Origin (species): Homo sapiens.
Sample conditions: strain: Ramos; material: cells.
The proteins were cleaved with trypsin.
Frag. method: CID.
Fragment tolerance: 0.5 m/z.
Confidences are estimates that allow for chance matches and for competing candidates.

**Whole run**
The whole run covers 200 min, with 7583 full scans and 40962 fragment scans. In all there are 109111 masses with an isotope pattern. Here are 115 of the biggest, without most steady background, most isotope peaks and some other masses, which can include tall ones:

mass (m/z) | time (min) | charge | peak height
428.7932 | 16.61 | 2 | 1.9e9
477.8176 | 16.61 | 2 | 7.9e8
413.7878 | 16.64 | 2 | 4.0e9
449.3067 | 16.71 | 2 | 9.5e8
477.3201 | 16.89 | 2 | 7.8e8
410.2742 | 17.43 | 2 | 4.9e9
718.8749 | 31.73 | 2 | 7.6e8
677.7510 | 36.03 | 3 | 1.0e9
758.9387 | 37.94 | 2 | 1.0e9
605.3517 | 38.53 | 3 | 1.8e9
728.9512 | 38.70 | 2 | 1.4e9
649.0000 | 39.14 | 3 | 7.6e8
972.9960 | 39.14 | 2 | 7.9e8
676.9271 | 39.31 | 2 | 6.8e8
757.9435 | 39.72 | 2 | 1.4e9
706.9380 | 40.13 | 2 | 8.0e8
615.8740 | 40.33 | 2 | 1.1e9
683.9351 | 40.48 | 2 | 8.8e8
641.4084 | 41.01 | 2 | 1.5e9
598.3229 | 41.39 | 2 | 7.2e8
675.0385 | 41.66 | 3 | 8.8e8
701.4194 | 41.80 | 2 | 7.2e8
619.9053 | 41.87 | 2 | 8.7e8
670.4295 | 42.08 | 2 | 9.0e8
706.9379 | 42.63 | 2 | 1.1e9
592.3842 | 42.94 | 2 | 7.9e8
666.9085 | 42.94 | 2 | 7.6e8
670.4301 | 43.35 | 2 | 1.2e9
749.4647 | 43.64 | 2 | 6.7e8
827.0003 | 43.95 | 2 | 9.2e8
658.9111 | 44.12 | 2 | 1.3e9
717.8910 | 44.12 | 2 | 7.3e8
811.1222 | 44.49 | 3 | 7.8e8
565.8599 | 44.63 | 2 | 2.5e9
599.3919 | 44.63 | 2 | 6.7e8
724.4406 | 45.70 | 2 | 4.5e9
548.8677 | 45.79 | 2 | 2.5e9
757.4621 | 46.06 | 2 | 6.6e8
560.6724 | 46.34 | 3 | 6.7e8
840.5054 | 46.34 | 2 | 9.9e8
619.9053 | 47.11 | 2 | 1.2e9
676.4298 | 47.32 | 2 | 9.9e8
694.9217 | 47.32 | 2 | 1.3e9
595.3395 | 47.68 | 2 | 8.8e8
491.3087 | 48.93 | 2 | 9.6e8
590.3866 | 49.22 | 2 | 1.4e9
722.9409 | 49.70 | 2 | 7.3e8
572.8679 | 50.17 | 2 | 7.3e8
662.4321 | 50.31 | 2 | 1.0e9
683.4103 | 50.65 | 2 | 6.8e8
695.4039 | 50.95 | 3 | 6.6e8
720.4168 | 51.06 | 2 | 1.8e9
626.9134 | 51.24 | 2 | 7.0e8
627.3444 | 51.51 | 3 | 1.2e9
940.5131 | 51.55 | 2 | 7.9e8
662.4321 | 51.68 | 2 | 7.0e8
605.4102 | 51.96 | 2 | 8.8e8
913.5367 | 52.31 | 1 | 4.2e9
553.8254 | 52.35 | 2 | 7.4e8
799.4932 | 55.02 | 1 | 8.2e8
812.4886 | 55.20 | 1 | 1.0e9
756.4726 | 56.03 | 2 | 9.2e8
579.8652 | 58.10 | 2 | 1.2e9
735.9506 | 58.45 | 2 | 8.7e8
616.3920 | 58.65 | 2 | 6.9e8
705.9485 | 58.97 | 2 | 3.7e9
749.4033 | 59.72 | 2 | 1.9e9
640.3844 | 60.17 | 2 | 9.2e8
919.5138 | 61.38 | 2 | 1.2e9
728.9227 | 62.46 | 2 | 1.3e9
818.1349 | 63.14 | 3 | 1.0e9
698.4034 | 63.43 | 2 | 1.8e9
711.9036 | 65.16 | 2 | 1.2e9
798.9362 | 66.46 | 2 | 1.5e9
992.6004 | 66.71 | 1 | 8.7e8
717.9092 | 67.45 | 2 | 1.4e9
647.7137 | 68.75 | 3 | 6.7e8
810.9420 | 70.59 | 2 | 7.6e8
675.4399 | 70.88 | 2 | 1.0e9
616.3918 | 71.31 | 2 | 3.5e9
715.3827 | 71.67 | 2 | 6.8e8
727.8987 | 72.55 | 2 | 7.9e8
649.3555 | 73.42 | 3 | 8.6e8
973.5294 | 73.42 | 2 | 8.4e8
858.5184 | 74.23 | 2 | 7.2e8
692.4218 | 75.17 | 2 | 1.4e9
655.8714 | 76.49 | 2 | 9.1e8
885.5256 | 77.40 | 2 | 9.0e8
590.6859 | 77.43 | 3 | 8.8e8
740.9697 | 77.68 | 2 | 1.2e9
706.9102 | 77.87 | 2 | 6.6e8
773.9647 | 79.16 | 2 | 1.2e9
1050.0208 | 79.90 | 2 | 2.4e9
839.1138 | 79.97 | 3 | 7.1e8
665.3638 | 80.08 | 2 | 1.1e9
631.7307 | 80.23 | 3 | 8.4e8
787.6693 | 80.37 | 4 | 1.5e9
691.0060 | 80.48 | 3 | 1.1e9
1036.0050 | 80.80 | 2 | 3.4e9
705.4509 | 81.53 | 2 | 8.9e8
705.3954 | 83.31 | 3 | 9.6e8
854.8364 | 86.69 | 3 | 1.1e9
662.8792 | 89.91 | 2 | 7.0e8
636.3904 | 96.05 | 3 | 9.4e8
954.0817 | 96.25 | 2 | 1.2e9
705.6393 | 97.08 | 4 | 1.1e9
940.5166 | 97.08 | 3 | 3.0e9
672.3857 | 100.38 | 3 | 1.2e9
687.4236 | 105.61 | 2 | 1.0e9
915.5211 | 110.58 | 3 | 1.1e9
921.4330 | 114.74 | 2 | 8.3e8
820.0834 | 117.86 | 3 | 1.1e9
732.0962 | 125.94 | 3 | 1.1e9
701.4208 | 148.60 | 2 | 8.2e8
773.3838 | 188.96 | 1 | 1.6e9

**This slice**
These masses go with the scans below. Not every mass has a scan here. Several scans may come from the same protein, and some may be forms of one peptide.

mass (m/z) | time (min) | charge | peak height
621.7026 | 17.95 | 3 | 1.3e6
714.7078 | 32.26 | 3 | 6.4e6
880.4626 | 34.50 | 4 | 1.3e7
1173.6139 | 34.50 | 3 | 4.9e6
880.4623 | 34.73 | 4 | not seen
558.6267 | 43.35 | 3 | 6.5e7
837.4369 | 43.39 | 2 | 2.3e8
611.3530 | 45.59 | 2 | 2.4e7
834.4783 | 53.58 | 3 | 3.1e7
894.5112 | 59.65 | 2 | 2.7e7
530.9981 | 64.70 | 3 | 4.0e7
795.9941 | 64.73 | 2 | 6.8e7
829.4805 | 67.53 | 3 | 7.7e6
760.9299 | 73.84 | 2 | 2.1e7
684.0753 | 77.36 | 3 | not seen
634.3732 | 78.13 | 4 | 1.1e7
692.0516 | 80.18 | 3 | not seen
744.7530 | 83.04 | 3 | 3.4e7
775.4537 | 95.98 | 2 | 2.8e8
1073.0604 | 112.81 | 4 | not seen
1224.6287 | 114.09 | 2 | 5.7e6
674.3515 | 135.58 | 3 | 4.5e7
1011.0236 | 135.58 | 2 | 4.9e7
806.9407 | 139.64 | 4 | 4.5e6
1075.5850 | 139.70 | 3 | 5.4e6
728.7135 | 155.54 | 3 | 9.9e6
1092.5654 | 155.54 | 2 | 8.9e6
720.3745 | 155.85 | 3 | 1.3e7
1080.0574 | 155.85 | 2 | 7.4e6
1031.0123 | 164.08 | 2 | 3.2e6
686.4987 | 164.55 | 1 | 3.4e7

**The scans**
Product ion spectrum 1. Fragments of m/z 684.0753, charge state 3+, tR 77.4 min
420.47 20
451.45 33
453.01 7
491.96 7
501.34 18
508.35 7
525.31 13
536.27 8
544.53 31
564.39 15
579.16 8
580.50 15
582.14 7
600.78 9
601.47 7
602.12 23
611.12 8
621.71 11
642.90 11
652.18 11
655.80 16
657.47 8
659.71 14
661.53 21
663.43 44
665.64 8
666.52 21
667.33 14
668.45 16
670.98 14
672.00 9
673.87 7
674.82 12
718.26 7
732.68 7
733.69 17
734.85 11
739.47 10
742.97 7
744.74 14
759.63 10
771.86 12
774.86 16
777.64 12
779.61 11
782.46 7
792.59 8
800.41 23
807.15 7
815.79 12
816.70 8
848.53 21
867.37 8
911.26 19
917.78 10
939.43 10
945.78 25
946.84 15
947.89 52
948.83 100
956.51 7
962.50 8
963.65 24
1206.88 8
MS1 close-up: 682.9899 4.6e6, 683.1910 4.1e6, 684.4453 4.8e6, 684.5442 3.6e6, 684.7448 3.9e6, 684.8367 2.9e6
Identified fragments:
m/z 451.45: y1 +K[+304.2071]
m/z 508.35: y2 +G
m/z 602.12: y5^2 +DFK[+304.2071]
m/z 659.71: y6^2 +D
m/z 759.63: y8^2 +SL
m/z 420.47: b1 +[+304.2071]-D
m/z 733.69: b4 +LSL
m/z 848.53: b5 +D
m/z 963.65: b6 +D
m/z 807.15: y9-H2O^2
m/z 544.53: y9^3 or y4^2
m/z 734.85: b4 iso1
Sequence: [+304.2071]-DLSLDDFK[+304.2071]GK[+304.2071] (prob. 99%)
Source protein: Thioredoxin-dependent peroxide reductase, mitochondrial (PRDX3, P30048)

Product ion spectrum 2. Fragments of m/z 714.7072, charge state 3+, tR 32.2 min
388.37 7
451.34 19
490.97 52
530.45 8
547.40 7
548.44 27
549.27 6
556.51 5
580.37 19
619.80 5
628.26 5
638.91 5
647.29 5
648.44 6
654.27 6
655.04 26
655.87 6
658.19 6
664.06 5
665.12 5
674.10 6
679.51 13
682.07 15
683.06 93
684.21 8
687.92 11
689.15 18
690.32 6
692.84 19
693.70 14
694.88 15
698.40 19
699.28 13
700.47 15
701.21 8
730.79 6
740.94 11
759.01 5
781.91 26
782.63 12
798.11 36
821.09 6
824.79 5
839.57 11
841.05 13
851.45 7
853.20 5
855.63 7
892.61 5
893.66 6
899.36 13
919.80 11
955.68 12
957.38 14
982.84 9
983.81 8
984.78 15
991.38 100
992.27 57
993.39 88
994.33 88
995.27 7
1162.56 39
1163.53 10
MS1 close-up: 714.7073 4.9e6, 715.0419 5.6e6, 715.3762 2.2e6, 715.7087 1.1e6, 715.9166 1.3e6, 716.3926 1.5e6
Identified fragments:
m/z 451.34: y1 +K[+304.2071]
m/z 548.44: y2 +P
m/z 490.97: y3^2 +K[+304.2071]
m/z 781.91: y7^2
m/z 839.57: y8^2 +D
m/z 580.37: b2 +[+304.2071]-C[+57.0215]D
m/z 1162.56: b6
m/z 798.11: b7^2 +K[+304.2071]
m/z 530.45: y2-H2O
m/z 549.27: y2 iso1
m/z 1163.53: b6 iso1
Sequence: [+304.2071]-C[+57.0215]DFC[+57.0215]C[+57.0215]DK[+304.2071]PK[+304.2071] (prob. 99%)
Source protein: Methyl-CpG-binding domain protein 1 (MBD1, Q9UIS9)

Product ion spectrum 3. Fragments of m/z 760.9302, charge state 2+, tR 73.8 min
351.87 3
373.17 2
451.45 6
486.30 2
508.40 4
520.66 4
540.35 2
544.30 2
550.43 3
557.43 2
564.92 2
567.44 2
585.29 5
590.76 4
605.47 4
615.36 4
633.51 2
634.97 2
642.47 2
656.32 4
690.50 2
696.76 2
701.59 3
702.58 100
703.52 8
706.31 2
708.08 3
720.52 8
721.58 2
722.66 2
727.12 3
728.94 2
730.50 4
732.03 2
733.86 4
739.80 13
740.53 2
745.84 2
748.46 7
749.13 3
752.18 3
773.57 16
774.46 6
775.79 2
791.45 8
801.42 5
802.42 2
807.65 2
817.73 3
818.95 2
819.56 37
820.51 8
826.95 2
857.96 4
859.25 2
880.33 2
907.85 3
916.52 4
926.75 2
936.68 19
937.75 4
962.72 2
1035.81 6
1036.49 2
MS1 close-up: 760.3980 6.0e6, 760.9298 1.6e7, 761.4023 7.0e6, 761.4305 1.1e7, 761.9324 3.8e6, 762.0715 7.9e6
Identified fragments:
m/z 451.45: y1 +K[+304.2071]
m/z 508.40: y2 +G
m/z 605.47: y3 +P
m/z 702.58: y4 +P
m/z 773.57: y5 +A
m/z 936.68: y6 +Y
m/z 1035.81: y7 +V
m/z 373.17: b3 +WEG
m/z 486.30: b4 +L
m/z 748.46: b6 +VY
m/z 819.56: b7 +A
m/z 916.52: b8 +P
m/z 567.44: b5-H2O
m/z 730.50: b6-H2O
m/z 801.42: b7-H2O
m/z 720.52: a6
m/z 703.52: y4 iso1
m/z 774.46: y5 iso1
m/z 802.42: b7-H2O iso1
m/z 820.51: b7 iso1
m/z 937.75: y6 iso1
Sequence: WEGLVYAPPGK[+304.2071] (prob. 99%)
Source protein: Thyroid hormone receptor-associated protein 3 (THRAP3, Q9Y2W1)

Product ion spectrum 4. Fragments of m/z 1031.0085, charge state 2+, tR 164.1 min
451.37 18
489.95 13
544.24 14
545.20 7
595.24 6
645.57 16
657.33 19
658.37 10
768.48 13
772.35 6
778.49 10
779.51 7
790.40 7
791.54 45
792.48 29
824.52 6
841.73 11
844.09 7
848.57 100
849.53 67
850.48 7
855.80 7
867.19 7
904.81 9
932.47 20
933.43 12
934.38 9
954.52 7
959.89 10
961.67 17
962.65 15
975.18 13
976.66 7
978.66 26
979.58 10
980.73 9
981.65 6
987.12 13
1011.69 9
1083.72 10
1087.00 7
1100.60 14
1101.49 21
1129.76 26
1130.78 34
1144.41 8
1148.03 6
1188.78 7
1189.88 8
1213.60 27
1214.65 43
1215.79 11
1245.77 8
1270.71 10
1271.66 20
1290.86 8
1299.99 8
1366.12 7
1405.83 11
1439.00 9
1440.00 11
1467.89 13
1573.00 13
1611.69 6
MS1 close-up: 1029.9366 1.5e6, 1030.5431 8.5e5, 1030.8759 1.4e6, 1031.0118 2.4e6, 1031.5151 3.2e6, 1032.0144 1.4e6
Identified fragments:
m/z 451.37: y1 +K[+304.2071]
m/z 791.54: y4 +PGW
m/z 848.57: y5 +G
m/z 961.67: y6 +L
m/z 1129.76: y8 +PA
m/z 645.57: y9^2 +C[+57.0215]
m/z 544.24: b4
m/z 657.33: b5 +L
m/z 772.35: b6 +D
m/z 932.47: b7 +C[+57.0215]
m/z 1100.60: b9 +PA
m/z 1213.60: b10 +L
m/z 1270.71: b11 +G
m/z 658.37: b5 iso1
m/z 792.48: y4 iso1
m/z 849.53: y5 iso1
m/z 933.43: b7 iso1
Sequence: [+42.0106]-AEDWLDC[+57.0215]PALGPGWK[+304.2071] (prob. 95%)
Source protein: Methyl-CpG-binding domain protein 1 (MBD1, Q9UIS9)

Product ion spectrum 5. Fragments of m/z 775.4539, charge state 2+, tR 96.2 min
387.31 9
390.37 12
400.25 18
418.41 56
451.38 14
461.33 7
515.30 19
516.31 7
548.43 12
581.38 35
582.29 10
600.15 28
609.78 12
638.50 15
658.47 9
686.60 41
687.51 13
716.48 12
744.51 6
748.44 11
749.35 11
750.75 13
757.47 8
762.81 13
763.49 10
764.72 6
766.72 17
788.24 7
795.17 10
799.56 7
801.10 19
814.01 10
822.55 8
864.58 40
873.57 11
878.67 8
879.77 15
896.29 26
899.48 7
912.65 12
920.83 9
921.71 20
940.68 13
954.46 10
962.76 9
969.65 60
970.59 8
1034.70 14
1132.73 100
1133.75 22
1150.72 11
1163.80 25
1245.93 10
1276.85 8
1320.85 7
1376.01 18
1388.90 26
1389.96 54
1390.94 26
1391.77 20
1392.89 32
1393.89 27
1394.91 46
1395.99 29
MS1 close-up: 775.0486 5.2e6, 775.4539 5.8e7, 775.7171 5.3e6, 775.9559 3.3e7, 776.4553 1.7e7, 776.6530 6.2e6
Identified fragments:
m/z 387.31: y3 +LVR
m/z 686.60: y6 +GLE
m/z 912.65: y8 +PE
m/z 969.65: y9 +G
m/z 1132.73: y10 +Y
m/z 418.41: b1 +[+304.2071]-L
m/z 581.38: b2 +Y
m/z 638.50: b3 +G
m/z 864.58: b5 +PE
m/z 921.71: b6 +G
m/z 1034.70: b7 +L
m/z 1163.80: b8 +E
m/z 1276.85: b9 +L
m/z 1376.01: b10 +V
m/z 390.37: a1
m/z 766.72: parent-H2O^2
m/z 582.29: b2 iso1
m/z 687.51: y6 iso1
m/z 970.59: y9 iso1
m/z 1133.75: y10 iso1
Sequence: [+304.2071]-LYGPEGLELVR (prob. 99%)
Source protein: Interferon regulatory factor 8 (IRF8, Q02556)

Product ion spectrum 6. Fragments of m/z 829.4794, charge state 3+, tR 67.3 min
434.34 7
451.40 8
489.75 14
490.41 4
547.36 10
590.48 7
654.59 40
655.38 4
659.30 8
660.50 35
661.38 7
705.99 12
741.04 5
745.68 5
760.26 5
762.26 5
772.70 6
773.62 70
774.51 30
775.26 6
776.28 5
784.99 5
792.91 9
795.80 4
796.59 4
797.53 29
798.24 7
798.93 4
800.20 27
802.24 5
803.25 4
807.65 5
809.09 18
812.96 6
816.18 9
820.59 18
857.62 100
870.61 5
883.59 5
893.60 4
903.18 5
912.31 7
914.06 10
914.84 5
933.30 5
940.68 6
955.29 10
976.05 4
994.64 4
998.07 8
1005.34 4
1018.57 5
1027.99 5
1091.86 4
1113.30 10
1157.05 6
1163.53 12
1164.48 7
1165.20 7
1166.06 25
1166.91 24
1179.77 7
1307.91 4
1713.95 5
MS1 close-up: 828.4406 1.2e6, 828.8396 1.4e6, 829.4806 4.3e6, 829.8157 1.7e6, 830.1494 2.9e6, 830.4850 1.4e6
Identified fragments:
m/z 1307.91: y9
m/z 654.59: y9^2
m/z 809.09: y12^2 +PPD
m/z 1713.95: y13 +P
m/z 914.06: y14^2 +L
m/z 434.34: b1 +[+304.2071]-E
m/z 547.36: b2 +L
m/z 660.50: b3 +L
m/z 773.62: b4 +L
m/z 870.61: b5 +P
m/z 1179.77: b8 +PPD
m/z 590.48: b8^2
m/z 998.07: b13^2
m/z 1113.30: b15^2 +TE
m/z 659.30: y6-H2O
m/z 800.20: y12-H2O^2
m/z 661.38: b3 iso1
Sequence: [+304.2071]-ELLLPPPDTK[+304.2071]PGQTESR (prob. 99%)
Source protein: F-box/LRR-repeat protein 19 (FBXL19, Q6PCT2)

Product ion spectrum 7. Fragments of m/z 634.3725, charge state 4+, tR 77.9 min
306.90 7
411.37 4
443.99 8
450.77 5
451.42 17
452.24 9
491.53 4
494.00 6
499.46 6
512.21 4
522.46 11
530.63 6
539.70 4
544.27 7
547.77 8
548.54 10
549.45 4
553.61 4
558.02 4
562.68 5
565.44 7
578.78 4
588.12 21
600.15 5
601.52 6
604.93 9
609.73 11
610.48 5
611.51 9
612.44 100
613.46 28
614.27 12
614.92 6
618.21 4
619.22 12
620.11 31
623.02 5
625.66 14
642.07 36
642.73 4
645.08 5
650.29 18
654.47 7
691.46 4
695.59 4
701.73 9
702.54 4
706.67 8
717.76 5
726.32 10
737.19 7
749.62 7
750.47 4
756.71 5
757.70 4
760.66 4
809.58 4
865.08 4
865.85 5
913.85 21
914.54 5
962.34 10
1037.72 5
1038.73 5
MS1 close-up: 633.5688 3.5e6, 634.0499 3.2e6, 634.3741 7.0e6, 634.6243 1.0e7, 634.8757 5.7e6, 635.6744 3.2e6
Identified fragments:
m/z 451.42: y1 +K[+304.2071]
m/z 522.46: y2 +A
m/z 749.62: y4 +IN
m/z 443.99: y5^2 +H
m/z 650.29: y9^2
m/z 706.67: y10^2 +I
m/z 865.08: y13^2 +SET
m/z 913.85: y14^2 +P
m/z 962.34: y15^2 +P
m/z 642.07: y15^3
m/z 499.46: b2 +[+304.2071]-HG
m/z 612.44: b3 +L
m/z 619.22: b9^2
m/z 654.47: b10^2 +A
m/z 760.66: b12^2 +IV
m/z 691.46: b4-H2O
m/z 609.73: y14^3 or b9-H2O^2
m/z 613.46: b3 iso1
m/z 750.47: y4 iso1
Sequence: [+304.2071]-HGLPPSETIAIVEHINAK[+304.2071] (prob. 99%)
Source protein: Pyridoxal phosphate homeostasis protein (PLPBP, O94903)

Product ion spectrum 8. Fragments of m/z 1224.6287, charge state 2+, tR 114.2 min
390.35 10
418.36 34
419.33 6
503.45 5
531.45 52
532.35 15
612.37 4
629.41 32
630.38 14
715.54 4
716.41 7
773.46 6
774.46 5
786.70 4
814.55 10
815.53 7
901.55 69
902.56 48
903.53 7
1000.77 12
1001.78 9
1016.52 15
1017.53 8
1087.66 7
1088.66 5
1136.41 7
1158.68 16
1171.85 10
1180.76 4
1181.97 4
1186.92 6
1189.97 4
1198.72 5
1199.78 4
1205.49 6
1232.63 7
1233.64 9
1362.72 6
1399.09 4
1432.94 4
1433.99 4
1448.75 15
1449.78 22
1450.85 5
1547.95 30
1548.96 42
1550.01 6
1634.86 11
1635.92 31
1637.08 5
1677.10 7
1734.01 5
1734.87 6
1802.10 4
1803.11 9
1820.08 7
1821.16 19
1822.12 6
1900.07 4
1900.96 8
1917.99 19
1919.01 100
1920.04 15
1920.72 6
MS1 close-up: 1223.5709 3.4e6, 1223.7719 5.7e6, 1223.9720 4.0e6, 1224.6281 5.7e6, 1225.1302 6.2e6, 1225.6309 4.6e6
Identified fragments:
m/z 532.35: y4
m/z 629.41: y5 +P
m/z 716.41: y6 +S
m/z 773.46: y7 +G
m/z 901.55: y9 +GA
m/z 1016.52: y10 +D
m/z 1232.63: y12 +SE
m/z 1448.75: y14 +SE
m/z 1634.86: y15 +W
m/z 1734.01: y16 +V
m/z 1917.99: y18 +PS
m/z 418.36: b1 +[+304.2071]-L
m/z 531.45: b2 +L
m/z 715.54: b4 +PS
m/z 814.55: b5 +V
m/z 1000.77: b6 +W
m/z 1087.66: b7 +S
m/z 1432.94: b10 +ESE
m/z 1547.95: b11 +D
m/z 1820.08: b15
m/z 612.37: y5-NH3
m/z 1900.96: y18-NH3
m/z 1198.72: b8-H2O
m/z 1802.10: b15-H2O
m/z 390.35: a1
m/z 503.45: a2
m/z 786.70: a5
m/z 419.33: b1 iso1
m/z 630.38: y5 iso1
m/z 902.56: y9 iso1
m/z 1001.78: b6 iso1
m/z 1017.53: y10 iso1
m/z 1088.66: b7 iso1
m/z 1433.99: b10 iso1
m/z 1734.87: y16 iso1
Sequence: [+304.2071]-LLPSVWSESEDGAGSPPPYR (prob. 99%)
Source protein: Methyl-CpG-binding domain protein 1 (MBD1, Q9UIS9)

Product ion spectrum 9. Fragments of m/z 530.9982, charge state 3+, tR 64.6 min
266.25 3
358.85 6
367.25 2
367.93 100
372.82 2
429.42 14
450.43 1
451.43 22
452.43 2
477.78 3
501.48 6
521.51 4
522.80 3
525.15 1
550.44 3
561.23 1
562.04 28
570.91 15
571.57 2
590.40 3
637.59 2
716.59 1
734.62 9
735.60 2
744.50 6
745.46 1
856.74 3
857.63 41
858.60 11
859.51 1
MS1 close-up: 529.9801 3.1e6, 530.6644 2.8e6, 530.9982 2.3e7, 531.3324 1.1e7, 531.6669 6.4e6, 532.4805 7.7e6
Identified fragments:
m/z 451.43: y1 +K[+304.2071]
m/z 550.44: y2 +V
m/z 734.62: y4 +PS
m/z 367.93: y4^2
m/z 501.48: y7^2 +PGL
m/z 590.40: b3 +[+304.2071]-AVD
m/z 744.50: b5 +PG
m/z 857.63: b6 +L
m/z 429.42: b6^2
m/z 521.51: b8^2 +PS
m/z 570.91: b9^2 +V
m/z 562.04: b9-H2O^2
m/z 452.43: y1 iso1
m/z 735.60: y4 iso1
m/z 745.46: b5 iso1
m/z 858.60: b6 iso1
Sequence: [+304.2071]-AVDPGLPSVK[+304.2071] (prob. 99%)
Source protein: Methyl-CpG-binding domain protein 1 (MBD1, Q9UIS9)

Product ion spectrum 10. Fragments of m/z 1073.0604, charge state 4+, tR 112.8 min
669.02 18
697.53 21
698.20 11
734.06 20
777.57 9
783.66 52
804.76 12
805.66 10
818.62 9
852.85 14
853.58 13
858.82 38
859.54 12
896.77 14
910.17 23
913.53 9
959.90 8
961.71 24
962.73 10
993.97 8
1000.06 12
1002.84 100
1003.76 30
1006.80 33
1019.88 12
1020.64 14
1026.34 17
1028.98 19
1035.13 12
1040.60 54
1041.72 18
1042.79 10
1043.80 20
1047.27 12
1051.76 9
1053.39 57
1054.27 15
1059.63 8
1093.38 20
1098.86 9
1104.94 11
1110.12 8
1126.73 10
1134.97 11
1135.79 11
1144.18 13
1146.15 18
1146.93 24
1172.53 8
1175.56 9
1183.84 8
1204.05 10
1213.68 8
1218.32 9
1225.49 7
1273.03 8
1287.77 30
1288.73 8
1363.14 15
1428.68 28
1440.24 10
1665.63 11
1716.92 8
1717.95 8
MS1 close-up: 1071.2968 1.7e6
Identified fragments:
m/z 777.57: y5
m/z 961.71: y7 +PS
m/z 697.53: y8^2 +K[+304.2071]
m/z 804.76: y10^2 +TI
m/z 896.77: y12^2 +SP
m/z 1002.84: y14^2 +PD
m/z 1053.39: y15^2 +T
m/z 1146.15: y16^2 +W
m/z 1363.14: y20^2
m/z 1213.68: y28^3
m/z 913.53: b5
m/z 734.06: b10^2
m/z 783.66: b11^2 +V
m/z 1716.92: b12 +C[+47.9847]
m/z 1000.06: b15^2 +PAN
m/z 1093.38: b16^2 +W
m/z 858.82: y19^3 or b12^2
m/z 962.73: y7 iso1
m/z 1717.95: b12 iso1
Sequence: [+304.2071]-AFQYVETHGEVC[+47.9847]PANWTPDSPTIK[+304.2071]PSPAASK[+304.2071] (prob. 90%)
Source protein: Thioredoxin-dependent peroxide reductase, mitochondrial (PRDX3, P30048)

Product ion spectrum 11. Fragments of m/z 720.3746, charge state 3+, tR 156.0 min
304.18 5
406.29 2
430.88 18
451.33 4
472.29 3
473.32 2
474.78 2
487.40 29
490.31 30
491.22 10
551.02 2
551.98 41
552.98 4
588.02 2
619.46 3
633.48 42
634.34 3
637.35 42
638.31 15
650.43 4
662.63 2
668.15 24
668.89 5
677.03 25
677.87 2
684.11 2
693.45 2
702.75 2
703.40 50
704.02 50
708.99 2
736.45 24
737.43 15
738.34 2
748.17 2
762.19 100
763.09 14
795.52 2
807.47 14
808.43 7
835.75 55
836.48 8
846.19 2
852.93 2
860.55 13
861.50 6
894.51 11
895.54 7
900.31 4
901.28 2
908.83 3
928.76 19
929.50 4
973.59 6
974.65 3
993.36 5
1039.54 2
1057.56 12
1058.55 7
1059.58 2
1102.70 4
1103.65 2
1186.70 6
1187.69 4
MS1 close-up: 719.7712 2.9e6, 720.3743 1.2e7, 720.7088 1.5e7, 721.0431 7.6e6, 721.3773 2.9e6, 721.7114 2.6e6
Identified fragments:
m/z 304.18: y2 +ER
m/z 490.31: y3 +W
m/z 637.35: y4 +F
m/z 736.45: y5 +V
m/z 807.47: y6 +A
m/z 894.51: y7 +S
m/z 1057.56: y8 +Y
m/z 1186.70: y9 +E
m/z 650.43: y10^2 +I
m/z 406.29: b1 +[+304.2071]-T
m/z 860.55: b5
m/z 430.88: b5^2
m/z 973.59: b6 +I
m/z 487.40: b6^2
m/z 1102.70: b7 +E
m/z 551.98: b7^2
m/z 633.48: b8^2 +Y
m/z 677.03: b9^2 +S
m/z 762.19: b11^2 +AV
m/z 835.75: b12^2 +F
m/z 928.76: b13^2 +W
m/z 472.29: y3-H2O
m/z 1039.54: y8-H2O
m/z 668.15: b9-H2O^2
m/z 703.40: b10-H2O^2
m/z 491.22: y3 iso1
m/z 638.31: y4 iso1
m/z 737.43: y5 iso1
m/z 808.43: y6 iso1
m/z 861.50: b5 iso1
m/z 895.54: y7 iso1
m/z 974.65: b6 iso1
m/z 1058.55: y8 iso1
m/z 1103.65: b7 iso1
m/z 1187.69: y9 iso1
Sequence: [+304.2071]-TPEEVIEYSAVFWER (prob. 99%)
Source protein: SWI/SNF-related matrix-associated actin-dependent regulator of chromatin subfamily A member 5 (SMARCA5, O60264)

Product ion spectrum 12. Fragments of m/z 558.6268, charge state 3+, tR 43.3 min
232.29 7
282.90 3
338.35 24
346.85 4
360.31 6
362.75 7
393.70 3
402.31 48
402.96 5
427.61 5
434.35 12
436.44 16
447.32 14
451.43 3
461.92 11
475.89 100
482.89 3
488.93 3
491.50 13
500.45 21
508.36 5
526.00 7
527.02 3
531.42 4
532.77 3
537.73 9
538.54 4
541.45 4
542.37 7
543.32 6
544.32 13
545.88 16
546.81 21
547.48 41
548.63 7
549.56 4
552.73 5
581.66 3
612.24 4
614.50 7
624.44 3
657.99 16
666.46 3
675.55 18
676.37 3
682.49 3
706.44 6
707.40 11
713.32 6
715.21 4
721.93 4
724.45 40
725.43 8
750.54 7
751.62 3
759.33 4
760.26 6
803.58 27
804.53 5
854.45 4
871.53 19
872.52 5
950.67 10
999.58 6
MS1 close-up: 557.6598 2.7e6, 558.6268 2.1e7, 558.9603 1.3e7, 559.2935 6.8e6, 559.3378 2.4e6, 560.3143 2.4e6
Identified fragments:
m/z 232.29: y2 +GR
m/z 360.31: y3 +Q
m/z 447.32: y4 +S
m/z 724.45: y6 +YN
m/z 362.75: y6^2
m/z 871.53: y7 +F
m/z 436.44: y7^2
m/z 999.58: y8 +Q
m/z 500.45: y8^2
m/z 434.35: b1 +[+304.2071]-E
m/z 547.48: b2 +L
m/z 675.55: b3 +Q
m/z 338.35: b3^2
m/z 803.58: b4 +Q
m/z 402.31: b4^2
m/z 950.67: b5 +F
m/z 475.89: b5^2
m/z 614.50: b7^2 +YN
m/z 657.99: b8^2 +S
m/z 750.54: b10^2 +QG
m/z 544.32: y5-NH3
m/z 706.44: y6-H2O
m/z 707.40: y6-NH3
m/z 491.50: y8-H2O^2
m/z 548.63: b2 iso1
m/z 676.37: b3 iso1
m/z 725.43: y6 iso1
m/z 804.53: b4 iso1
m/z 872.52: y7 iso1
Sequence: [+304.2071]-ELQQFYNSQGR (prob. 99%)
Source protein: Interferon regulatory factor 8 (IRF8, Q02556)

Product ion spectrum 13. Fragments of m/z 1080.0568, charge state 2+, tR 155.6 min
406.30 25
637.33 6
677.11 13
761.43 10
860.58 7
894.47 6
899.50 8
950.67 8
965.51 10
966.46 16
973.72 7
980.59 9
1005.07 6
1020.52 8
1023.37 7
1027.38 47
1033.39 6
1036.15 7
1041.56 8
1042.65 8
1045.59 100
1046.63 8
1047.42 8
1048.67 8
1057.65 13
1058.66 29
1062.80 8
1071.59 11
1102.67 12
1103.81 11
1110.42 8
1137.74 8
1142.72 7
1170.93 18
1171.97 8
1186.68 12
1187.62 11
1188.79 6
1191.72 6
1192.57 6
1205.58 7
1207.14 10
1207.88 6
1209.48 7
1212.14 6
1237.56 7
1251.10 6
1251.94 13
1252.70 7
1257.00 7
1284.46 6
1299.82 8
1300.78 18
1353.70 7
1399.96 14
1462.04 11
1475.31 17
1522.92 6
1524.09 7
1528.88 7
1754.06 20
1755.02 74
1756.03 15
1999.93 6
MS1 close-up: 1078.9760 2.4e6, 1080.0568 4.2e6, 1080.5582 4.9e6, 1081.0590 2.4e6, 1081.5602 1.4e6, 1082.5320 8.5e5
The same neutral mass as scan 11, in a different charge state and at about the same time. The peaks in common include that scan's b1, b5, b6, b7, y4, y7, y8 and y9.
Identified fragments:
m/z 637.33: y4
m/z 894.47: y7 +SAV
m/z 1057.65: y8 +Y
m/z 1186.68: y9 +E
m/z 1299.82: y10 +I
m/z 1754.06: y14
m/z 406.30: b1 +[+304.2071]-T
m/z 761.43: b4 +PEE
m/z 860.58: b5 +V
m/z 973.72: b6 +I
m/z 1102.67: b7 +E
m/z 1522.92: b11
m/z 1187.62: y9 iso1
m/z 1524.09: b11 iso1
Sequence: [+304.2071]-TPEEVIEYSAVFWER (prob. 90%)
Source protein: SWI/SNF-related matrix-associated actin-dependent regulator of chromatin subfamily A member 5 (SMARCA5, O60264)

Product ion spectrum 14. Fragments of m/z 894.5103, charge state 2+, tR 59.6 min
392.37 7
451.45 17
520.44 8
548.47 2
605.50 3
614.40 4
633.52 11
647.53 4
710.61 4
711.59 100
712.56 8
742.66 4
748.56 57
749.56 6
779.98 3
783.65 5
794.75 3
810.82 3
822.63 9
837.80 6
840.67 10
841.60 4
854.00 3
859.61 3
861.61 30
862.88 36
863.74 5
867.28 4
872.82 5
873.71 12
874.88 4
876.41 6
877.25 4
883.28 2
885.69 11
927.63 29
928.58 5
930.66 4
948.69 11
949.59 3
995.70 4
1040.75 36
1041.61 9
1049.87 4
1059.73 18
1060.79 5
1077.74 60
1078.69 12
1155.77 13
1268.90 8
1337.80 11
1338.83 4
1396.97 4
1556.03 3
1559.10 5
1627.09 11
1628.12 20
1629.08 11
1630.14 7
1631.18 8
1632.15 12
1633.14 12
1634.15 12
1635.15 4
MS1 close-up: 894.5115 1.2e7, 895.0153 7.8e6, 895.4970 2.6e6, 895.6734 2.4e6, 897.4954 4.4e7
Identified fragments:
m/z 451.45: y1 +K[+304.2071]
m/z 614.40: y2 +Y
m/z 711.59: y3 +P
m/z 840.67: y4 +E
m/z 927.63: y5 +S
m/z 1040.75: y6 +I
m/z 1155.77: y7 +D
m/z 1268.90: y8 +L
m/z 1396.97: y9 +Q
m/z 392.37: b1 +[+304.2071]-S
m/z 520.44: b2 +Q
m/z 633.52: b3 +L
m/z 748.56: b4 +D
m/z 861.61: b5 +I
m/z 948.69: b6 +S
m/z 1077.74: b7 +E
m/z 1337.80: b9 +PY
m/z 822.63: y4-H2O
m/z 930.66: b6-H2O
m/z 1059.73: b7-H2O
m/z 605.50: a3
m/z 885.69: parent-H2O^2
m/z 712.56: y3 iso1
m/z 749.56: b4 iso1
m/z 841.60: y4 iso1
m/z 928.58: y5 iso1
m/z 949.59: b6 iso1
m/z 1041.61: y6 iso1
m/z 1078.69: b7 iso1
m/z 1338.83: b9 iso1
Sequence: [+304.2071]-SQLDISEPYK[+304.2071] (prob. 99%)
Source protein: Interferon regulatory factor 8 (IRF8, Q02556)

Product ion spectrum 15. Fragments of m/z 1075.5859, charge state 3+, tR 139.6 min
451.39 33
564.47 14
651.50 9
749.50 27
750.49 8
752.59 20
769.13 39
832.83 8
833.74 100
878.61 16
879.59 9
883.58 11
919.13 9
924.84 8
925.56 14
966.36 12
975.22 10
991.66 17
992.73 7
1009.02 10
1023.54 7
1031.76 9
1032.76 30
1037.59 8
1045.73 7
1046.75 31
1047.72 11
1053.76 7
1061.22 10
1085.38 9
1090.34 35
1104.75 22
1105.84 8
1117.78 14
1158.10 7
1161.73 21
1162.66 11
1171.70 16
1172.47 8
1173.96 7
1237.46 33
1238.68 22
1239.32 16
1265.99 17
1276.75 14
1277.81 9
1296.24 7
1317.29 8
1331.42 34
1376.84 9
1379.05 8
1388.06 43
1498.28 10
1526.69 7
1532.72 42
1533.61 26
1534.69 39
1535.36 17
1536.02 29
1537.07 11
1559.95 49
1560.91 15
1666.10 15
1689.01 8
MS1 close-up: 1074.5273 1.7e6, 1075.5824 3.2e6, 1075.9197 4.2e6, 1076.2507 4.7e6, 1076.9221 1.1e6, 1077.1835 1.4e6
Identified fragments:
m/z 451.39: y1 +K[+304.2071]
m/z 564.47: y2 +I
m/z 752.59: y4 +GM
m/z 883.58: y5 +M
m/z 1046.75: y6 +Y
m/z 1161.73: y7 +D
m/z 1276.75: y8 +D
m/z 1559.95: y11 +PSV
m/z 1689.01: y12 +E
m/z 1061.22: y13^2 +K[+304.2071]
m/z 1117.78: y14^2 +I
m/z 1296.24: y17^2 +DEL
m/z 749.50: b4
m/z 878.61: b5 +E
m/z 991.66: b6 +L
m/z 1104.75: b7 +I
m/z 769.13: b8^2 +K[+304.2071]
m/z 1666.10: b9 +E
m/z 833.74: b9^2
m/z 925.56: b11^2 +PS
m/z 975.22: b12^2 +V
m/z 1032.76: b13^2 +D
m/z 1090.34: b14^2 +D
m/z 1171.70: b15^2 +Y
m/z 1237.46: b16^2 +M
m/z 1265.99: b17^2 +G
m/z 1331.42: b18^2 +M
m/z 1388.06: b19^2 +I
m/z 966.36: b12-H2O^2
m/z 1023.54: b13-H2O^2
m/z 1379.05: b19-H2O^2
m/z 750.49: b4 iso1
m/z 879.59: b5 iso1
m/z 992.73: b6 iso1
m/z 1047.72: y6 iso1
m/z 1105.84: b7 iso1
m/z 1162.66: y7 iso1
m/z 1277.81: y8 iso1
m/z 1560.91: y11 iso1
Sequence: [+304.2071]-SEIDELIK[+304.2071]EPSVDDYMGMIK[+304.2071] (prob. 99%)
Source protein: Interferon regulatory factor 8 (IRF8, Q02556)

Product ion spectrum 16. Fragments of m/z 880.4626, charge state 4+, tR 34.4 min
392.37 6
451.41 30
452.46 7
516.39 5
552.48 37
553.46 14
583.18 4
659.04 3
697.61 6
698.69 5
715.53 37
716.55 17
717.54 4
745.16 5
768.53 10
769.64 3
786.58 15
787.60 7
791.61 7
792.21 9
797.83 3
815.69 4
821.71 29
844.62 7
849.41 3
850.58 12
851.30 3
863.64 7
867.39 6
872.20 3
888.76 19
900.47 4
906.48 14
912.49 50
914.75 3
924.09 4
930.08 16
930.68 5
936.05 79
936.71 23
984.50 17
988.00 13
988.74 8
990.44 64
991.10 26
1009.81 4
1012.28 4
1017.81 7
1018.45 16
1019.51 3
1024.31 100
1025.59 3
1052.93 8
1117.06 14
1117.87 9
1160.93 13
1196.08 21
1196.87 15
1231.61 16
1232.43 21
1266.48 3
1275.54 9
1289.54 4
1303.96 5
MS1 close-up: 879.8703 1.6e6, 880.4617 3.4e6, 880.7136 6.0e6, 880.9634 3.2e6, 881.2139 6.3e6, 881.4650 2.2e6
Identified fragments:
m/z 451.41: y1 +K[+304.2071]
m/z 552.48: y2 +T
m/z 715.53: y3 +Y
m/z 786.58: y4 +A
m/z 914.75: y6 +GA
m/z 392.37: b1 +[+304.2071]-S
m/z 988.00: b14^2
m/z 1117.06: b16^2 +EE
m/z 1196.08: b18^2 +SA
m/z 1231.61: b19^2 +A
m/z 768.53: y4-H2O
m/z 900.47: b7-H2O
m/z 452.46: y1 iso1
m/z 553.46: y2 iso1
m/z 716.55: y3 iso1
m/z 769.64: y4-H2O iso1
m/z 787.60: y4 iso1
Sequence: [+304.2071]-SPPSTGSTYGSSQK[+304.2071]EESAASGGAAYTK[+304.2071] (prob. 90%)
Source protein: Thyroid hormone receptor-associated protein 3 (THRAP3, Q9Y2W1)

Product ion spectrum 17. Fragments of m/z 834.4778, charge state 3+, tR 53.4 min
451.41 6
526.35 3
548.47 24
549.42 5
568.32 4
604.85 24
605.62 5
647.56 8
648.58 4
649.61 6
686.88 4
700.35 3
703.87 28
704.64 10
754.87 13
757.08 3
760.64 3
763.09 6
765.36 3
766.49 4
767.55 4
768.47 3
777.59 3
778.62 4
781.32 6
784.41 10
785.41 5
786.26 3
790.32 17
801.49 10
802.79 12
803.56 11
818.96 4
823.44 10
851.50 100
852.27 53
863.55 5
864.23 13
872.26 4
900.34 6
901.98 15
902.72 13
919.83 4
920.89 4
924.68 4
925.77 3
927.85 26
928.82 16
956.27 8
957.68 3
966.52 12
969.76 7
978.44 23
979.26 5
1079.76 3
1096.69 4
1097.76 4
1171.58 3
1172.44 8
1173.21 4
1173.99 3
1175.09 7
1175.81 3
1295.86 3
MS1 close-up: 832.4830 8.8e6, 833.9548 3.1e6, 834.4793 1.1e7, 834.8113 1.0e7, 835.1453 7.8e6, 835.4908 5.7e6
Identified fragments: none
Sequence: no reliable match

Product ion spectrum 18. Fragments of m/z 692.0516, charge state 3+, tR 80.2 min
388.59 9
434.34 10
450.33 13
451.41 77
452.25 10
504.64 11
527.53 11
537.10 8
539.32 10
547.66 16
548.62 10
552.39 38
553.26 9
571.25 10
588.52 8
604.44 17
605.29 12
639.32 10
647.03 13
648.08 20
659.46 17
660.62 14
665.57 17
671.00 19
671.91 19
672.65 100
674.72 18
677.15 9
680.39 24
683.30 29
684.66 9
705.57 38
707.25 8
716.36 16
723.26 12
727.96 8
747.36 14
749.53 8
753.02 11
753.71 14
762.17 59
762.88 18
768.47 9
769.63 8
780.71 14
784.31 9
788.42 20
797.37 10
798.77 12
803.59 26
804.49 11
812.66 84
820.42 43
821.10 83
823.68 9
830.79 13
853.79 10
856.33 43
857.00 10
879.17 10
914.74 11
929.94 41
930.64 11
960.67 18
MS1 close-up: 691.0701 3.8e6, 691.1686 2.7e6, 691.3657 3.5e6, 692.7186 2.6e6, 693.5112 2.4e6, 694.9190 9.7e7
Identified fragments:
m/z 451.41: y1 +K[+304.2071]
m/z 552.39: y2 +T
m/z 665.57: y3 +L
m/z 780.71: y4 +D
m/z 683.30: b7
m/z 797.37: b8 +N
m/z 604.44: b12^2
m/z 648.08: b13^2 +S
m/z 705.57: b14^2 +D
m/z 762.17: b15^2 +L
m/z 812.66: b16^2 +T
m/z 434.34: y1-NH3 or y5^2
m/z 452.25: y1 iso1
m/z 553.26: y2 iso1
Sequence: NGGLGHM[+15.9949]NIALLSDLTK[+304.2071] (prob. 95%)
Source protein: Thioredoxin-dependent peroxide reductase, mitochondrial (PRDX3, P30048)

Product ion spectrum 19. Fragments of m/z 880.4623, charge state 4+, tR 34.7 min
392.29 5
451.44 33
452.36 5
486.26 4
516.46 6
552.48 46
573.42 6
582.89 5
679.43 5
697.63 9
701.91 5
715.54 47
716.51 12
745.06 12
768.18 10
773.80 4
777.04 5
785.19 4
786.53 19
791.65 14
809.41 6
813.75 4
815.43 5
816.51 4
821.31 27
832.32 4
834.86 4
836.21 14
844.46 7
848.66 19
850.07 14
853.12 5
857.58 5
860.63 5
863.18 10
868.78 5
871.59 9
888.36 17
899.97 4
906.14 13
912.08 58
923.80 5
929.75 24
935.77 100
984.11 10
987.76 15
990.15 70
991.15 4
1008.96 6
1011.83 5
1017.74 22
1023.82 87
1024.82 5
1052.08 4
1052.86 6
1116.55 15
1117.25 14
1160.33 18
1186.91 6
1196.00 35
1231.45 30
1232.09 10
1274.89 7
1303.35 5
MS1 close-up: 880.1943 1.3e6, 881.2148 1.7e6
The same precursor as scan 16 and at about the same time. Recurring here: scan 16's b1, b14^2, b18^2, b19^2, y1, y2, y3 and y4.
Identified fragments:
m/z 451.44: y1 +K[+304.2071]
m/z 552.48: y2 +T
m/z 715.54: y3 +Y
m/z 786.53: y4 +A
m/z 857.58: y5 +A
m/z 392.29: b1 +[+304.2071]-S
m/z 987.76: b14^2
m/z 1052.08: b15^2 +E
m/z 1116.55: b16^2 +E
m/z 1196.00: b18^2 +SA
m/z 1231.45: b19^2 +A
m/z 1274.89: b20^2 +S
m/z 1303.35: b21^2 +G
m/z 1160.33: b17^2 or y18-H2O^2
m/z 452.36: y1 iso1
m/z 716.51: y3 iso1
Sequence: [+304.2071]-SPPSTGSTYGSSQK[+304.2071]EESAASGGAAYTK[+304.2071] (prob. 99%)
Source protein: Thyroid hormone receptor-associated protein 3 (THRAP3, Q9Y2W1)

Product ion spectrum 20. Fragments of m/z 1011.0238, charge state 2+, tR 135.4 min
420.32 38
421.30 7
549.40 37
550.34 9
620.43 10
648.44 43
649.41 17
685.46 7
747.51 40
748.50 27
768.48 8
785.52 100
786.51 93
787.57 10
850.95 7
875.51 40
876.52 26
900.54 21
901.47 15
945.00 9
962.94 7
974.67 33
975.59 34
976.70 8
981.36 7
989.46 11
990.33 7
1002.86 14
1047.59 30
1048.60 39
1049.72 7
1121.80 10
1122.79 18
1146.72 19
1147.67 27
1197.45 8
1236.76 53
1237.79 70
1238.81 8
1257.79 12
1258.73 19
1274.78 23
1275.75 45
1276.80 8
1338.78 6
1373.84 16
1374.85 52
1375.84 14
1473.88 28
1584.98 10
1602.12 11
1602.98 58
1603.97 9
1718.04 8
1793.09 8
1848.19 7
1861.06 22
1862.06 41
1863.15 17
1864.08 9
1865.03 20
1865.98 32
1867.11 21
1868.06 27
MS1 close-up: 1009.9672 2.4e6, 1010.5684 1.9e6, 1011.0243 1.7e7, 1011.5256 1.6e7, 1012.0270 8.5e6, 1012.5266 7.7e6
Identified fragments:
m/z 785.52: y6
m/z 900.54: y7 +D
m/z 1047.59: y8 +F
m/z 1146.72: y9 +V
m/z 1274.78: y10 +Q
m/z 1373.84: y11 +V
m/z 420.32: b1 +[+304.2071]-D
m/z 549.40: b2 +E
m/z 648.44: b3 +V
m/z 747.51: b4 +V
m/z 875.51: b5 +Q
m/z 974.67: b6 +V
m/z 1121.80: b7 +F
m/z 1236.76: b8 +D
m/z 768.48: y6-NH3
m/z 1257.79: y10-NH3
m/z 620.43: a3
m/z 421.30: b1 iso1
m/z 550.34: b2 iso1
m/z 649.41: b3 iso1
m/z 876.52: b5 iso1
Sequence: [+304.2071]-DEVVQVFDTSQFFR (prob. 99%)
Source protein: Interferon regulatory factor 8 (IRF8, Q02556)

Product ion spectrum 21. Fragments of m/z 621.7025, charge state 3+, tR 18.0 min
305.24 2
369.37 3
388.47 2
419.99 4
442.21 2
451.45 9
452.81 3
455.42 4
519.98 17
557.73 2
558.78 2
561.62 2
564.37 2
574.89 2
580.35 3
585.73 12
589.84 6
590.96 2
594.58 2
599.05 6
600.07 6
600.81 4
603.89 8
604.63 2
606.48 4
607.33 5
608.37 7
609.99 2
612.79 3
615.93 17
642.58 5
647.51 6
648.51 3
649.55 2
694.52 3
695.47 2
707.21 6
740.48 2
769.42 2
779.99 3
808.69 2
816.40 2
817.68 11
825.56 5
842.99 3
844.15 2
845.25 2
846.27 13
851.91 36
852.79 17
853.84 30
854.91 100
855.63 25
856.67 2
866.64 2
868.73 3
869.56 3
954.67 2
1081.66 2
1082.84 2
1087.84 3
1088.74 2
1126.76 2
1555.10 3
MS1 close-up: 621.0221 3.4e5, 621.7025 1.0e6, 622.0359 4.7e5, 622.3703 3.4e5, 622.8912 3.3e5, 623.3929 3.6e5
Identified fragments:
m/z 451.45: y1 +K[+304.2071]
m/z 580.35: y2 +E
m/z 694.52: y3 +N
m/z 825.56: y4 +M
m/z 954.67: y5 +E
m/z 1126.76: y7 +TA
m/z 369.37: b1^2 +[+304.2071]-K[+304.2071]
m/z 419.99: b2^2 +T
m/z 455.42: b3^2 +A
m/z 519.98: b4^2 +E
m/z 585.73: b5^2 +M
m/z 642.58: b6^2 +N
m/z 707.21: b7^2 +E
m/z 615.93: parent-H2O^3
Sequence: [+304.2071]-K[+304.2071]TAEMNEK[+304.2071] (prob. 99%)
Source protein: SWI/SNF-related matrix-associated actin-dependent regulator of chromatin subfamily A member 5 (SMARCA5, O60264)

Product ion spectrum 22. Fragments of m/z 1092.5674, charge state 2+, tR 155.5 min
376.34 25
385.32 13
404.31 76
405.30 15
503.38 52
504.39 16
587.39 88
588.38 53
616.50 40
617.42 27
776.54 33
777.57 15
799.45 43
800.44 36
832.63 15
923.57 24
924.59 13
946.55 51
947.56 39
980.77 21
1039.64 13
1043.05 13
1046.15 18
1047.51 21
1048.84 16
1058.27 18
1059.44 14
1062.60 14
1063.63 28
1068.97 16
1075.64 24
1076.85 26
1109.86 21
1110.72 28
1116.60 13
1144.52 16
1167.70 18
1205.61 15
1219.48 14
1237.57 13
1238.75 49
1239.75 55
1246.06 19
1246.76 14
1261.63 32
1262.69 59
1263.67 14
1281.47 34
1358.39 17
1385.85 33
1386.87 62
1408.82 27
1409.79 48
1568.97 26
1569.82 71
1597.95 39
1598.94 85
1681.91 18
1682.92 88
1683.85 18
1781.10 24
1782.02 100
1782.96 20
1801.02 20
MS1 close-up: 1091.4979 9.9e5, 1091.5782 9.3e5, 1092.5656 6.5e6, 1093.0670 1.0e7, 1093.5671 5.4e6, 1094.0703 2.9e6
Identified fragments:
m/z 385.32: y3 +PLR
m/z 587.39: y5 +MA
m/z 799.45: y7 +PD
m/z 946.55: y8 +F
m/z 1075.64: y9 +E
m/z 1261.63: y11 +GE
m/z 1408.82: y12 +F
m/z 1681.91: y14 +LC[+57.0215]
m/z 404.31: b1 +[+304.2071]-V
m/z 503.38: b2 +V
m/z 616.50: b3 +L
m/z 776.54: b4 +C[+57.0215]
m/z 923.57: b5 +F
m/z 980.77: b6 +G
m/z 1238.75: b8 +EE
m/z 1385.85: b9 +F
m/z 1597.95: b11 +PD
m/z 832.63: y14-H2O^2
m/z 376.34: a1
m/z 405.30: b1 iso1
m/z 504.39: b2 iso1
m/z 777.57: b4 iso1
m/z 924.59: b5 iso1
m/z 947.56: y8 iso1
Sequence: [+304.2071]-VVLC[+57.0215]FGEEFPDMAPLR (prob. 99%)
Source protein: Interferon regulatory factor 8 (IRF8, Q02556)

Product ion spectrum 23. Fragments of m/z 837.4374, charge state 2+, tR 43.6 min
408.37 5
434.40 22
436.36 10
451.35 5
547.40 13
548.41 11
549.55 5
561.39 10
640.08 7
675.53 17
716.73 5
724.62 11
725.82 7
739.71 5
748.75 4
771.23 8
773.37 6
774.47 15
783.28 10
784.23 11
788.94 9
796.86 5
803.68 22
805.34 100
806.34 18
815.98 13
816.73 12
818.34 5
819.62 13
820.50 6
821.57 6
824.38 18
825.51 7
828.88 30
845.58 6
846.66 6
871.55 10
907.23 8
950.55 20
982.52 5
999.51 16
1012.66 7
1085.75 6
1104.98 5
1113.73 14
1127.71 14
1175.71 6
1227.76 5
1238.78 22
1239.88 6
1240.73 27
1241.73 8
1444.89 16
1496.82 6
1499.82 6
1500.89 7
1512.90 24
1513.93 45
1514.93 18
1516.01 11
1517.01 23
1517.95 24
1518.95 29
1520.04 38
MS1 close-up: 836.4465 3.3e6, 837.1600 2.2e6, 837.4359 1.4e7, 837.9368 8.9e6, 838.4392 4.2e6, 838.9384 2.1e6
Same neutral mass as scan 12, at another charge and at about the same time. The peaks in common include that scan's b2, b3, b4, b5, y6, y7, y7^2 and y8.
Identified fragments:
m/z 561.39: y5
m/z 724.62: y6 +Y
m/z 871.55: y7 +F
m/z 436.36: y7^2
m/z 999.51: y8 +Q
m/z 1127.71: y9 +Q
m/z 1240.73: y10 +L
m/z 434.40: b1 +[+304.2071]-E
m/z 547.40: b2 +L
m/z 675.53: b3 +Q
m/z 803.68: b4 +Q
m/z 950.55: b5 +F
m/z 1113.73: b6 +Y
m/z 1227.76: b7 +N
m/z 1499.82: b10 +SQG
m/z 982.52: y8-NH3
m/z 1085.75: a6
m/z 828.88: parent-H2O^2
m/z 1241.73: y10 iso1
m/z 1500.89: b10 iso1
Sequence: [+304.2071]-ELQQFYNSQGR (prob. 99%)
Source protein: Interferon regulatory factor 8 (IRF8, Q02556)

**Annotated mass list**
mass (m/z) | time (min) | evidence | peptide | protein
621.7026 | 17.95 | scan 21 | [+304.2071]-K[+304.2071]TAEMNEK[+304.2071] | SMARCA5
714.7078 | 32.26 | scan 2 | [+304.2071]-C[+57.0215]DFC[+57.0215]C[+57.0215]DK[+304.2071]PK[+304.2071] | MBD1
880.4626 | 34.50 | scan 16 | [+304.2071]-SPPSTGSTYGSSQK[+304.2071]EESAASGGAAYTK[+304.2071] | THRAP3
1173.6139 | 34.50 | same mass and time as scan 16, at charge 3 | [+304.2071]-SPPSTGSTYGSSQK[+304.2071]EESAASGGAAYTK[+304.2071] | THRAP3
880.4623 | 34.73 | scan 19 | [+304.2071]-SPPSTGSTYGSSQK[+304.2071]EESAASGGAAYTK[+304.2071] | THRAP3
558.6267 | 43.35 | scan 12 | [+304.2071]-ELQQFYNSQGR | IRF8
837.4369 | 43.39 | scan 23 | [+304.2071]-ELQQFYNSQGR | IRF8
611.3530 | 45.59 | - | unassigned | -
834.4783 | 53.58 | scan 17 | unassigned | -
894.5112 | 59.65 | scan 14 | [+304.2071]-SQLDISEPYK[+304.2071] | IRF8
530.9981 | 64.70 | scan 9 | [+304.2071]-AVDPGLPSVK[+304.2071] | MBD1
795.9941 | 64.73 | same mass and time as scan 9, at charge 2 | [+304.2071]-AVDPGLPSVK[+304.2071] | MBD1
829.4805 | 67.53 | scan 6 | [+304.2071]-ELLLPPPDTK[+304.2071]PGQTESR | FBXL19
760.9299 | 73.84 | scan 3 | WEGLVYAPPGK[+304.2071] | THRAP3
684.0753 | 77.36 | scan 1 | [+304.2071]-DLSLDDFK[+304.2071]GK[+304.2071] | PRDX3
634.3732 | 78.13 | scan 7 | [+304.2071]-HGLPPSETIAIVEHINAK[+304.2071] | PLPBP
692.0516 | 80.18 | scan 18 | NGGLGHM[+15.9949]NIALLSDLTK[+304.2071] | PRDX3
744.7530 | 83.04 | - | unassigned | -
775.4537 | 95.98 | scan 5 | [+304.2071]-LYGPEGLELVR | IRF8
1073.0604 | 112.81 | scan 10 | [+304.2071]-AFQYVETHGEVC[+47.9847]PANWTPDSPTIK[+304.2071]PSPAASK[+304.2071] | PRDX3
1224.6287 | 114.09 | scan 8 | [+304.2071]-LLPSVWSESEDGAGSPPPYR | MBD1
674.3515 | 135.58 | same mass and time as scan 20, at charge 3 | [+304.2071]-DEVVQVFDTSQFFR | IRF8
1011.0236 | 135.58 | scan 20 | [+304.2071]-DEVVQVFDTSQFFR | IRF8
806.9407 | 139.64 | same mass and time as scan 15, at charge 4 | [+304.2071]-SEIDELIK[+304.2071]EPSVDDYMGMIK[+304.2071] | IRF8
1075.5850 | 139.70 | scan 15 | [+304.2071]-SEIDELIK[+304.2071]EPSVDDYMGMIK[+304.2071] | IRF8
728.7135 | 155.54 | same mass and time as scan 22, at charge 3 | [+304.2071]-VVLC[+57.0215]FGEEFPDMAPLR | IRF8
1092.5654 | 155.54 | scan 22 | [+304.2071]-VVLC[+57.0215]FGEEFPDMAPLR | IRF8
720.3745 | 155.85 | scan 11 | [+304.2071]-TPEEVIEYSAVFWER | SMARCA5
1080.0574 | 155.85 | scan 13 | [+304.2071]-TPEEVIEYSAVFWER | SMARCA5
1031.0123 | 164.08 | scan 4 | [+42.0106]-AEDWLDC[+57.0215]PALGPGWK[+304.2071] | MBD1
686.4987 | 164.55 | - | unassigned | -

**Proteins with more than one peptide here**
- Scans 1, 10 and 18: 3 peptides of Thioredoxin-dependent peroxide reductase, mitochondrial (PRDX3, P30048). These scans cover residues 84-93, 150-166 and 218-248 of its 256 residues.
- Scans 2, 4, 8 and 9: 4 peptides of Methyl-CpG-binding domain protein 1 (MBD1, Q9UIS9). These scans cover residues 2-16, 353-361, 385-404 and 529-538 of its 605 residues.
- Scans 3, 16 and 19: 2 peptides of Thyroid hormone receptor-associated protein 3 (THRAP3, Q9Y2W1). These scans cover residues 320-346 and 471-481 of its 955 residues.
- Scans 5, 12, 14, 15, 20, 22 and 23: 6 peptides of Interferon regulatory factor 8 (IRF8, Q02556). These scans cover residues 99-108, 141-160, 241-251, 316-340 and 346-361 of its 426 residues.
- Scans 11, 13 and 21: 2 peptides of SWI/SNF-related matrix-associated actin-dependent regulator of chromatin subfamily A member 5 (SMARCA5, O60264). These scans cover residues 684-691 and 876-890 of its 1052 residues.